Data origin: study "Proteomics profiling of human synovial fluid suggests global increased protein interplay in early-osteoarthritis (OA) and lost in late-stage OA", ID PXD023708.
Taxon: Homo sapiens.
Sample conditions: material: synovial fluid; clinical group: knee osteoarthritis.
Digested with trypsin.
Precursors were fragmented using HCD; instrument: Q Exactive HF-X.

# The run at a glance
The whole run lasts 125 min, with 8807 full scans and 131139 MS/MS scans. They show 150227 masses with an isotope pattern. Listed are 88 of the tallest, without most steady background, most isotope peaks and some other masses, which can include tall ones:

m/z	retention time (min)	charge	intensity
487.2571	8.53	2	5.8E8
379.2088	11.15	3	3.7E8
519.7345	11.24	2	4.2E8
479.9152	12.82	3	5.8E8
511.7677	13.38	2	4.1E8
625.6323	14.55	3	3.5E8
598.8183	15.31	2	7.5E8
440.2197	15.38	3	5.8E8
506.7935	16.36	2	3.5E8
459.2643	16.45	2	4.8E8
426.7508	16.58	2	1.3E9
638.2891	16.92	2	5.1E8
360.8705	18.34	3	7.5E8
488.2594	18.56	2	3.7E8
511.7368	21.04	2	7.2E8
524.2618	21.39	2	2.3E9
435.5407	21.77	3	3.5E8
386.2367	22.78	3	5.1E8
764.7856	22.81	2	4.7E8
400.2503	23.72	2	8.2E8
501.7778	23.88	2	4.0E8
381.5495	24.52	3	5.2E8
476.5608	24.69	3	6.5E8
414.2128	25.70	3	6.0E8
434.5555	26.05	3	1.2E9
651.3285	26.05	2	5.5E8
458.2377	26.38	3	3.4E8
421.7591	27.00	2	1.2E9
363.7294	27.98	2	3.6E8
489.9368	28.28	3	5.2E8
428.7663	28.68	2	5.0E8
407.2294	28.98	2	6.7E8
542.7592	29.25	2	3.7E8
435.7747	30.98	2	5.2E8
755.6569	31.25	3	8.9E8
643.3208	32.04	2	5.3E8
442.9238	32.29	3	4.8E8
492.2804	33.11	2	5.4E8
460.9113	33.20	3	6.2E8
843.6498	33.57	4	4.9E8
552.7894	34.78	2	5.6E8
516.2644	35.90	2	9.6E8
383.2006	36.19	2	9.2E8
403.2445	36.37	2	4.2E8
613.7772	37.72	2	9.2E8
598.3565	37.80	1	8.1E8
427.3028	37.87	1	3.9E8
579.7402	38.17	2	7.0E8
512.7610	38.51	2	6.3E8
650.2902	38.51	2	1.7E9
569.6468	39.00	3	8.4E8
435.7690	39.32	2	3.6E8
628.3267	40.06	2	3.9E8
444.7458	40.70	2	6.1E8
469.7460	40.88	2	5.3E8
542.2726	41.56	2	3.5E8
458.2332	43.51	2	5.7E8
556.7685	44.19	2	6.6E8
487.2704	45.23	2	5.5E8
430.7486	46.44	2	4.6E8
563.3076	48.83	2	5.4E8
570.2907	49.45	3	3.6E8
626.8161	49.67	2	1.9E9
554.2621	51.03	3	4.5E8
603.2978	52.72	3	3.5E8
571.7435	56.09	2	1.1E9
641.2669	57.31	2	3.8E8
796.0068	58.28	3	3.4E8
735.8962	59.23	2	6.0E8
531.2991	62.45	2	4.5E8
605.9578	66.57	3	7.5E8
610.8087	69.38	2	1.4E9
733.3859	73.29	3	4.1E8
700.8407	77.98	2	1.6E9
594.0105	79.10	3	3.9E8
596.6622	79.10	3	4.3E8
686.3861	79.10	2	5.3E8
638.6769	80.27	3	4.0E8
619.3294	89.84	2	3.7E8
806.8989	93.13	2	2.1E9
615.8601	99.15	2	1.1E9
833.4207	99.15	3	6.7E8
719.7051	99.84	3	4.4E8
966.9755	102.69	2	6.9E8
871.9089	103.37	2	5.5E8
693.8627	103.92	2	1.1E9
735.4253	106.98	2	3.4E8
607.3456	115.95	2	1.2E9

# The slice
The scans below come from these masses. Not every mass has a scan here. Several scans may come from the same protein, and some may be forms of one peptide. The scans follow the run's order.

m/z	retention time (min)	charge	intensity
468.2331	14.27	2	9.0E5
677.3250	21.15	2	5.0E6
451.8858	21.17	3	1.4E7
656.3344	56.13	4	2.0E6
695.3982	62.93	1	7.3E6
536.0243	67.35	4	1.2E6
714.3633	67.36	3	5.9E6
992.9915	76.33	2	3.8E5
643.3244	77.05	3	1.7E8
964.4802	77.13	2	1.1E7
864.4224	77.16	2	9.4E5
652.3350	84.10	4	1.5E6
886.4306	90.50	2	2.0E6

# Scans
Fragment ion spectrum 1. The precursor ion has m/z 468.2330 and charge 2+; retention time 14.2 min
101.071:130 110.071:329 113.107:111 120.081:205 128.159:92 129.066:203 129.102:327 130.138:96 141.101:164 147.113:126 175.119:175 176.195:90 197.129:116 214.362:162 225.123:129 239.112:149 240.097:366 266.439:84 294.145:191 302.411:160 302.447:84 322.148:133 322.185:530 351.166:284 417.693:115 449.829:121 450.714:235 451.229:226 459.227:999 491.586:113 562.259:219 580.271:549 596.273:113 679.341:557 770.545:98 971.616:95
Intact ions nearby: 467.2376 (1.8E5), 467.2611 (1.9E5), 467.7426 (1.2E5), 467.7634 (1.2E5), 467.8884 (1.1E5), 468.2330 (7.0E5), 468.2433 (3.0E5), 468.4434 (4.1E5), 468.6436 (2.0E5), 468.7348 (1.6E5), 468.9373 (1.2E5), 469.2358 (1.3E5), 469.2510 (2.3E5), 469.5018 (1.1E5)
Identified fragments: 175.119 [y1], 322.185 [y2], 451.229 [y3], 580.271 [y4], 679.341 [y5], 562.259 [y4-H2O], 239.112 [b2-H2O], 240.097 [b2-NH3], 101.071 [a1], 459.227 [p-H2O++], 120.081 [imm F]
Possible peptides: {"QQVEEFR": "almost certain, 99%"}
Source protein: Apolipoprotein A-IV (APOA4, P06727)

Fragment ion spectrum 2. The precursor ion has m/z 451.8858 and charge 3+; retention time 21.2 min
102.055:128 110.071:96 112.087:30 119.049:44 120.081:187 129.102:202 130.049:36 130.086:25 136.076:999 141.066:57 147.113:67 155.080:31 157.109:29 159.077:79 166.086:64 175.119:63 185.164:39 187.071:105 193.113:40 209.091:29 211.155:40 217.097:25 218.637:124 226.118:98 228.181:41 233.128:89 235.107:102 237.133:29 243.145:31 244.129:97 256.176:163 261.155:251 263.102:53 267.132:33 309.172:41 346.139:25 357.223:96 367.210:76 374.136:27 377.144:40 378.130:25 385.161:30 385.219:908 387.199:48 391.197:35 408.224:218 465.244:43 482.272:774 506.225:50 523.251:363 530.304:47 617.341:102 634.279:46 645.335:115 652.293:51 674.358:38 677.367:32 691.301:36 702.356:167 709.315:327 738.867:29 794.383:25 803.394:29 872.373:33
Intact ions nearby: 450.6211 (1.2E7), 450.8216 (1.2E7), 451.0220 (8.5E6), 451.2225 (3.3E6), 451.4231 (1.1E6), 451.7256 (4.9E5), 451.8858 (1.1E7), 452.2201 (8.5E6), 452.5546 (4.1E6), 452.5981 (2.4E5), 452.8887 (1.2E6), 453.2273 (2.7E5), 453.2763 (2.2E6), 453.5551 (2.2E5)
Identified fragments: 147.113 [y1], 261.155 [y2], 408.224 [y3], 523.251 [y4], 652.293 [y5], 709.315 [y6], 872.373 [y7], 256.176 [b2], 385.219 [b3], 193.113 [b3++], 482.272 [b4], 645.335 [b5], 702.356 [b6], 129.102 [y1-H2O], 130.086 [y1-NH3], 243.145 [y2-H2O], 244.129 [y2-NH3], 391.197 [y3-NH3], 506.225 [y4-NH3], 634.279 [y5-H2O], 691.301 [y6-H2O], 120.081 [b2-NH3++], 367.210 [b3-H2O], 465.244 [b4-NH3], 233.128 [b4-NH3++], 228.181 [a2], 357.223 [a3], 617.341 [a5], 674.358 [a6], 159.077 [int. GE-CO], 187.071 [int. GE], 235.107 [int. N[Deamidated]F-CO], 263.102 [int. N[Deamidated]F], 377.144 [int. N[Deamidated]FN], 102.055 [imm E], 112.087 [imm R-NH3], 136.076 [imm Y]
Possible peptides: {"RVEPYGEN[Deamidated]FNK": "almost certain, 99%"}
Source protein: Apolipoprotein A-IV (APOA4, P06727)

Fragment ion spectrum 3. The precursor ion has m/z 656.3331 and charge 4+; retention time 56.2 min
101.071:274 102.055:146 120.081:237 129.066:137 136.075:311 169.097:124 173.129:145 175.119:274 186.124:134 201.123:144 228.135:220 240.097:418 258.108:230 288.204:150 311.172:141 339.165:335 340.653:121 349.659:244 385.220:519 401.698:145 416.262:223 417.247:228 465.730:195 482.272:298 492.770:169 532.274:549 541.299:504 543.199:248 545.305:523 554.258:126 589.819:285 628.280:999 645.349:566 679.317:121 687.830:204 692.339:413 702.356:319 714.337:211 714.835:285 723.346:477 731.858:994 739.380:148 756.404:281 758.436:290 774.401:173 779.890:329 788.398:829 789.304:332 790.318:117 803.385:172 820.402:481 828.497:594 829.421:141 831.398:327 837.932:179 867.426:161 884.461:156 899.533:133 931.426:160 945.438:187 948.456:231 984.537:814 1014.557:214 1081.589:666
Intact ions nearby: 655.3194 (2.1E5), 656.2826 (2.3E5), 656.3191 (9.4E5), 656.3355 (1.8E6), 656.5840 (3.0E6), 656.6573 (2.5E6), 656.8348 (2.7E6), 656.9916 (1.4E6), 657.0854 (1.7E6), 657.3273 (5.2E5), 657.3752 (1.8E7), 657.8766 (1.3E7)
Relative to scan 2, the neutral mass is about 1268.67 Da heavier. Recurring here: scan 2's b3, b4 and b6.
Identified fragments: 175.119 [y1], 288.204 [y2], 416.262 [y3], 545.305 [y4], 692.339 [y5], 820.402 [y6], 948.456 [y7], 385.220 [b3], 482.272 [b4], 702.356 [b6], 831.398 [b7], 945.438 [b8], 731.858 [b12++], 788.398 [b13++], 837.932 [b14++], 756.404 [y6-CH4SO], 401.698 [y6-H2O++], 884.461 [y7-CH4SO], 931.426 [y7-NH3], 465.730 [y7-H2O++], 120.081 [b2-NH3++], 687.830 [b11-NH3++], 723.346 [b12-NH3++], 779.890 [b13-NH3++], 829.421 [b14-NH3++], 228.135 [int. VQ], 240.097 [int. EQ-H2O], 258.108 [int. EQ], 101.071 [imm Q], 102.055 [imm E], 136.075 [imm Y]
Possible peptides: {"RVEPYGENFNK[Carbamidomethyl]ALVQQM[Oxidation]EQLR": "more likely than not, 70%"}
Source protein: Apolipoprotein A-IV (APOA4, P06727), if the peptide is right

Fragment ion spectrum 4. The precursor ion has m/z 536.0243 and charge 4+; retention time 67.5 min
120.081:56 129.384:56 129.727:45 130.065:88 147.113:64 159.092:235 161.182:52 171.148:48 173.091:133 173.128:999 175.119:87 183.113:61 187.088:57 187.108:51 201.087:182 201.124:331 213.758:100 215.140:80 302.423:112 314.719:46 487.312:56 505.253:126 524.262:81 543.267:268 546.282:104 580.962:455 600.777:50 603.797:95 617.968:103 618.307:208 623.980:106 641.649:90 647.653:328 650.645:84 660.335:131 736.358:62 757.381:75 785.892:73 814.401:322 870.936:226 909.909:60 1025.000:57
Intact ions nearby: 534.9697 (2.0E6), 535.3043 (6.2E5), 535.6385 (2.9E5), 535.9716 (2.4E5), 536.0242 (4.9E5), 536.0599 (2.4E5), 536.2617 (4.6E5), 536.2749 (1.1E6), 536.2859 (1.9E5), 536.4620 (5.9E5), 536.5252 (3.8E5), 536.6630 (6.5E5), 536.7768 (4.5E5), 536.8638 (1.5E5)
Identified fragments: 175.119 [y1], 546.282 [y8++], 603.797 [y9++], 660.335 [y10++], 757.381 [y11++], 505.253 [y11+++], 785.892 [y12++], 524.262 [y12+++], 814.401 [y13++], 543.267 [y13+++], 870.936 [y14++], 580.962 [y14+++], 623.980 [y15+++], 647.653 [y16+++], 201.124 [b2], 183.113 [b2-H2O], 173.128 [a2], 173.091 [int. AE-CO], 201.087 [int. AE], 120.081 [imm F]
Possible peptides: {"SLAELGGH[Carbamidomethyl]LDQQVEEFRR": "highly likely, 90%"}
Source protein: Apolipoprotein A-IV (APOA4, P06727)

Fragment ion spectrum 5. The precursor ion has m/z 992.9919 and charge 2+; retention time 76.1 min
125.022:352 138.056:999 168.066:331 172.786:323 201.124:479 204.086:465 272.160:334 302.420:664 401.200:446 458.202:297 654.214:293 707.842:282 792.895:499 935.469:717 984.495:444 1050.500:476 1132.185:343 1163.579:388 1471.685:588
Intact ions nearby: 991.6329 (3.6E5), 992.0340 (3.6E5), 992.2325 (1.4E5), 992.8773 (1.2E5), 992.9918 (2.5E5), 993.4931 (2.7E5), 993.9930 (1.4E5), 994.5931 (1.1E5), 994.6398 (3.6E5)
Compared with scan 4, the neutral mass is about 156.10 Da lighter. Recurring here: that scan's b2. Moved by the same mass, divided by the ion's charge: that scan's y12++ to 707.842 (y11++ here), y14++ to 792.895 (y13++ here).
Identified fragments: 935.469 [y7], 1050.500 [y8], 1163.579 [y9], 707.842 [y11++], 1471.685 [y12], 792.895 [y13++], 201.124 [b2], 272.160 [b3], 401.200 [b4], 984.495 [p-NH3++]
Possible peptides: {"SLAELGGH[Carbamidomethyl]LDQQVEEFR": "more likely than not, 75%"}
Source protein: Apolipoprotein A-IV (APOA4, P06727), if the peptide is right

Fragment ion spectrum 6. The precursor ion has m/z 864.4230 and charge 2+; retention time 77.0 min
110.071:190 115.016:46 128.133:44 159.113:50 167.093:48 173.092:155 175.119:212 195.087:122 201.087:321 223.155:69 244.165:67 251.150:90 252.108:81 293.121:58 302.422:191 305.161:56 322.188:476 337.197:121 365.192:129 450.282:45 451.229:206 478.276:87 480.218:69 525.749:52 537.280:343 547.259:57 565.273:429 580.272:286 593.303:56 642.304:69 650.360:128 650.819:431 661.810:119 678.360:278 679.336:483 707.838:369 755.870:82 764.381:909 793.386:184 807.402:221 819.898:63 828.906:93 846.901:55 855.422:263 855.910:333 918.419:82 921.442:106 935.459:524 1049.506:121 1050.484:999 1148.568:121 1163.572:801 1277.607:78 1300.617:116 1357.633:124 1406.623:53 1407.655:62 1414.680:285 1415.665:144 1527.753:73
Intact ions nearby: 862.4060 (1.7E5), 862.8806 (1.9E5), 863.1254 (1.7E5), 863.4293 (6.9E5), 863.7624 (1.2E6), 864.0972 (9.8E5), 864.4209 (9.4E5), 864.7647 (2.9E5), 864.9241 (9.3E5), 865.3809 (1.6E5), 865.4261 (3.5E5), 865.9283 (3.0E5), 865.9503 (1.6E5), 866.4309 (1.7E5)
Against scan 1, the neutral mass is about 792.38 Da heavier. The peaks in common include that scan's y1, y2, y3, y4 and y5.
Identified fragments: 175.119 [y1], 322.188 [y2], 451.229 [y3], 580.272 [y4], 679.336 [y5], 807.402 [y6], 935.459 [y7], 1050.484 [y8], 525.749 [y8++], 1163.572 [y9], 1300.617 [y10], 650.819 [y10++], 1414.680 [y12], 707.838 [y12++], 1527.753 [y13], 764.381 [y13++], 828.906 [y14++], 201.087 [b2], 565.273 [b6], 678.360 [b7], 793.386 [b8], 921.442 [b9], 1049.506 [b10], 1148.568 [b11], 1277.607 [b12], 305.161 [y2-NH3], 642.304 [y10-NH3++], 755.870 [y13-NH3++], 819.898 [y14-H2O++], 547.259 [b6-H2O], 173.092 [a2], 537.280 [a6], 650.360 [a7], 855.422 [p-H2O++], 855.910 [p-NH3++], 167.093 [int. GH-CO], 195.087 [int. GH], 223.155 [int. HL-CO], 251.150 [int. HL], 252.108 [int. GGH], 365.192 [int. LGGH], 110.071 [imm H]
Possible peptides: {"AELGGHLDQQVEEFR": "almost certain, 99%"}
Source protein: Apolipoprotein A-IV (APOA4, P06727)

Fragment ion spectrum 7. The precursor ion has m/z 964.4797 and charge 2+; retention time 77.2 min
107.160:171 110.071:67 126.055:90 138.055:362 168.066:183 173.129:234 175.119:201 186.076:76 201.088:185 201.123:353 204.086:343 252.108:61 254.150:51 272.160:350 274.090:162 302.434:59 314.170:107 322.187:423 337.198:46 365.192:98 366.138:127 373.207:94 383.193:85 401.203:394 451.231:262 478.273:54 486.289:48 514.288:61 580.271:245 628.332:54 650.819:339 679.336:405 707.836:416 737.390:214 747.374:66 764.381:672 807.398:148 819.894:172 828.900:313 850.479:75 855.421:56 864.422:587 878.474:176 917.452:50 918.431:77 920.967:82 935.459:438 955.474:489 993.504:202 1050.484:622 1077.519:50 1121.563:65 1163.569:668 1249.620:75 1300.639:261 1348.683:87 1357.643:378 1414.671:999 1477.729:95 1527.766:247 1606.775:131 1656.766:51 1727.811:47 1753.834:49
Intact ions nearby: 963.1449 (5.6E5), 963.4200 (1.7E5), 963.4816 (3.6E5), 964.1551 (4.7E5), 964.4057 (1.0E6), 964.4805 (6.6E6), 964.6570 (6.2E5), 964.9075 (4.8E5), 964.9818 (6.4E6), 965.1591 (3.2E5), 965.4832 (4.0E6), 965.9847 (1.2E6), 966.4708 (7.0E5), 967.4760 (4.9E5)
Relative to scan 6, the neutral mass is about 200.11 Da heavier. Recurring here: that scan's y9, y10, y10++, y12, y12++, y13, y13++ and y14++. Shifted by that mass: scan 6's b2 to 401.203 (b4 here), b7 to 878.474 (b9 here), b8 to 993.504 (b10 here), b9 to 1121.563 (b11 here), b10 to 1249.620 (b12 here).
Identified fragments: 175.119 [y1], 322.187 [y2], 451.231 [y3], 580.271 [y4], 679.336 [y5], 807.398 [y6], 935.459 [y7], 1050.484 [y8], 1163.569 [y9], 1300.639 [y10], 650.819 [y10++], 1357.643 [y11], 1414.671 [y12], 707.836 [y12++], 1527.766 [y13], 764.381 [y13++], 828.900 [y14++], 1727.811 [y15], 864.422 [y15++], 920.967 [y16++], 201.123 [b2], 272.160 [b3], 401.203 [b4], 514.288 [b5], 628.332 [b7], 383.193 [b8++], 878.474 [b9], 993.504 [b10], 1121.563 [b11], 1249.620 [b12], 1348.683 [b13], 1477.729 [b14], 1606.775 [b15], 1753.834 [b16], 917.452 [y7-H2O], 918.431 [y7-NH3], 819.894 [y14-H2O++], 855.421 [y15-H2O++], 254.150 [b3-H2O], 747.374 [b8-H2O], 173.129 [a2], 373.207 [a4], 486.289 [a5], 850.479 [a9], 955.474 [p-H2O++], 201.088 [int. AE], 252.108 [int. GGH], 314.170 [int. LAE], 365.192 [int. LGGH], 110.071 [imm H]
Possible peptides: {"SLAELGGHLDQQVEEFR": "almost certain, 99%"}
Source protein: Apolipoprotein A-IV (APOA4, P06727)

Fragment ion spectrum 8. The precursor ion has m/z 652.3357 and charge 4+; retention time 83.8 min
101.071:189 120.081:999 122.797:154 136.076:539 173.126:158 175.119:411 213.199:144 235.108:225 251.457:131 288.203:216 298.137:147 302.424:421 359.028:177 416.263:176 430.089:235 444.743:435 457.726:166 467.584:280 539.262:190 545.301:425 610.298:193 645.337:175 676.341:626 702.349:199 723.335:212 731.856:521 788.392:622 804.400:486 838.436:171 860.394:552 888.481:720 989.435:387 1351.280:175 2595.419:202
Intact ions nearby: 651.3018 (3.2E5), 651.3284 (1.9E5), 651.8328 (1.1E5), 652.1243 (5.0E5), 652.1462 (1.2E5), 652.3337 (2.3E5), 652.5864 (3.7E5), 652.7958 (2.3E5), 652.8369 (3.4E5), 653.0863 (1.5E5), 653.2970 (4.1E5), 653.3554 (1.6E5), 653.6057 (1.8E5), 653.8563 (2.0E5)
Identified fragments: 175.119 [y1], 288.203 [y2], 416.263 [y3], 545.301 [y4], 676.341 [y5], 804.400 [y6], 888.481 [y14++], 645.337 [b5], 702.349 [b6], 731.856 [b12++], 788.392 [b13++], 457.726 [y7-H2O++], 120.081 [b2-NH3++], 723.335 [b12-NH3++], 101.071 [imm Q], 136.076 [imm Y]
Possible peptides: {"RVEPYGENFNK[Carbamidomethyl]ALVQQMEQLR": "about even, 60%", "RVEPYGE[Carbamidomethyl]NFNKALVQQMEQLR": "less likely, 5%"}
Source protein: Apolipoprotein A-IV (APOA4, P06727), if the peptide is right

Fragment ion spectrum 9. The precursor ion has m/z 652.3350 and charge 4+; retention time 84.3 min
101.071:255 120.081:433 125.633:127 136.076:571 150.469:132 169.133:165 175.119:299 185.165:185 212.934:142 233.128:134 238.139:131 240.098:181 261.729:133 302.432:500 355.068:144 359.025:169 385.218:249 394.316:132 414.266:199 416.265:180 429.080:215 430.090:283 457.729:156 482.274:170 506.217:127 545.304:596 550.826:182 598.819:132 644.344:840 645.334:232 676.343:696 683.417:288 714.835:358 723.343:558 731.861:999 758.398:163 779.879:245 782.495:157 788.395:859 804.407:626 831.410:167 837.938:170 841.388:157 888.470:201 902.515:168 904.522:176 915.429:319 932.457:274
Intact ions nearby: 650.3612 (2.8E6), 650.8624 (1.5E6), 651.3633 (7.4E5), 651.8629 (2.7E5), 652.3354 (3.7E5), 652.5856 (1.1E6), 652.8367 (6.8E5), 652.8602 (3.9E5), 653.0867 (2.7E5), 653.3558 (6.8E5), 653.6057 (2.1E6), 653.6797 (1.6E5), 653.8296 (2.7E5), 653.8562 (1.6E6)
Against scan 2, this peptide measures about 1252.68 Da heavier. Shared peaks include scan 2's b3, b4 and b5.
Identified fragments: 175.119 [y1], 416.265 [y3], 545.304 [y4], 676.343 [y5], 804.407 [y6], 932.457 [y7], 888.470 [y14++], 385.218 [b3], 482.274 [b4], 645.334 [b5], 831.410 [b7], 731.861 [b12++], 788.395 [b13++], 837.938 [b14++], 915.429 [y7-NH3], 457.729 [y7-H2O++], 120.081 [b2-NH3++], 233.128 [b4-NH3++], 723.343 [b12-NH3++], 779.879 [b13-NH3++], 101.071 [imm Q], 136.076 [imm Y]
Possible peptides: {"RVEPYGENFNK[Carbamidomethyl]ALVQQMEQLR": "more likely than not, 70%"}
Source protein: Apolipoprotein A-IV (APOA4, P06727), if the peptide is right

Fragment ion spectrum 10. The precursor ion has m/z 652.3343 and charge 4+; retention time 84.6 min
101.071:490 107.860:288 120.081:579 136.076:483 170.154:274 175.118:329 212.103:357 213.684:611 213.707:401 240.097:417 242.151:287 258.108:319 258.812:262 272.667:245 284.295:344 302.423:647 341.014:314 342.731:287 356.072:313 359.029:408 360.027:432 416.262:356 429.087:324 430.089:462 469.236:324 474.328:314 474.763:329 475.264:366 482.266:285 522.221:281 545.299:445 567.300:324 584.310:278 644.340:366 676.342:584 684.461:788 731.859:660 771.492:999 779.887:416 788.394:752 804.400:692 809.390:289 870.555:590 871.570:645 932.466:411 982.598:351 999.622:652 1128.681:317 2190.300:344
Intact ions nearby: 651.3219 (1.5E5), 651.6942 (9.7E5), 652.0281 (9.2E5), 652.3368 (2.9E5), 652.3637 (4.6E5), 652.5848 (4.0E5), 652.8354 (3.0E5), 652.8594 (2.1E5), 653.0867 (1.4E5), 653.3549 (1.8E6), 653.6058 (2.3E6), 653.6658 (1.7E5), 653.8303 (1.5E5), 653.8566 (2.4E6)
Identified fragments: 175.118 [y1], 416.262 [y3], 545.299 [y4], 676.342 [y5], 804.400 [y6], 932.466 [y7], 482.266 [b4], 731.859 [b12++], 788.394 [b13++], 644.340 [b16+++], 120.081 [b2-NH3++], 779.887 [b13-NH3++], 101.071 [imm Q], 136.076 [imm Y]
Possible peptides: {"RVEPYGENFNK[Carbamidomethyl]ALVQQMEQLR": "less likely, 30%", "[Carbamidomethyl]-RVEPYGENFNKALVQQMEQLR": "less likely, 5%"}
Source protein: Apolipoprotein A-IV (APOA4, P06727), if the peptide is right

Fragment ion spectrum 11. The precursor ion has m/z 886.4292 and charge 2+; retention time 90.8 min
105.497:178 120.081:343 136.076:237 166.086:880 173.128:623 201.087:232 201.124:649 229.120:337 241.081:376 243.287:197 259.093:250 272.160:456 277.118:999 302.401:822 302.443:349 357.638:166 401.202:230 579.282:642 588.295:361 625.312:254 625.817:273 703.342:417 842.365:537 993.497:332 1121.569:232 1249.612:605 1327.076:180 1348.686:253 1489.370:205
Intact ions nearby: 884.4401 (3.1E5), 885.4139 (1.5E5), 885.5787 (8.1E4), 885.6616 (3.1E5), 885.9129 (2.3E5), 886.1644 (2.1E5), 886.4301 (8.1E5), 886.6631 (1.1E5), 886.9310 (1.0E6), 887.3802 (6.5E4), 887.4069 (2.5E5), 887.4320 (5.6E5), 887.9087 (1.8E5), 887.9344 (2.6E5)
Relative to scan 7, the neutral mass is about 156.10 Da lighter. Shared peaks include scan 7's b2, b3, b4, b10, b12 and b13. Shifted by that mass: scan 7's y2 to 166.086 (y1 here).
Identified fragments: 166.086 [y1], 201.124 [b2], 272.160 [b3], 401.202 [b4], 993.497 [b10], 1249.612 [b12], 625.312 [b12++], 1348.686 [b13], 277.118 [y2-H2O], 173.128 [a2], 201.087 [int. AE], 229.120 [int. LD], 241.081 [int. EE-H2O], 259.093 [int. EE], 120.081 [imm F], 625.817 [b12++ isotope]
Possible peptides: {"SLAELGGHLDQQVEEF": "almost certain, 99%"}
Source protein: Apolipoprotein A-IV (APOA4, P06727)

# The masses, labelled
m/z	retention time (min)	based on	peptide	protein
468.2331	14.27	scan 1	QQVEEFR	APOA4
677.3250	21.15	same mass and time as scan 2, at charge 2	RVEPYGEN[Deamidated]FNK	APOA4
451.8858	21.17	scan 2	RVEPYGEN[Deamidated]FNK	APOA4
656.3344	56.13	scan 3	RVEPYGENFNK[Carbamidomethyl]ALVQQM[Oxidation]EQLR (uncertain)	APOA4, if the peptide is right
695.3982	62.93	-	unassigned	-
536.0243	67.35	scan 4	SLAELGGH[Carbamidomethyl]LDQQVEEFRR	APOA4
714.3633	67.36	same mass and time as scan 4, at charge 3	SLAELGGH[Carbamidomethyl]LDQQVEEFRR	APOA4
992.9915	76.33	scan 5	SLAELGGH[Carbamidomethyl]LDQQVEEFR (uncertain)	APOA4, if the peptide is right
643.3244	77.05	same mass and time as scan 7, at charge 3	SLAELGGHLDQQVEEFR	APOA4
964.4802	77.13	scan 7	SLAELGGHLDQQVEEFR	APOA4
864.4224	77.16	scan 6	AELGGHLDQQVEEFR	APOA4
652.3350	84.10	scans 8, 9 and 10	RVEPYGENFNK[Carbamidomethyl]ALVQQMEQLR (uncertain)	APOA4, if the peptide is right
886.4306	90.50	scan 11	SLAELGGHLDQQVEEF	APOA4

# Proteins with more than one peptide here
- Scans 1, 2, 4, 6, 7 and 11: 6 peptides of Apolipoprotein A-IV (APOA4, P06727). These scans cover residues 288-316 of its 396 residues. Scans 3, 5, 8, 9 and 10 may belong here too.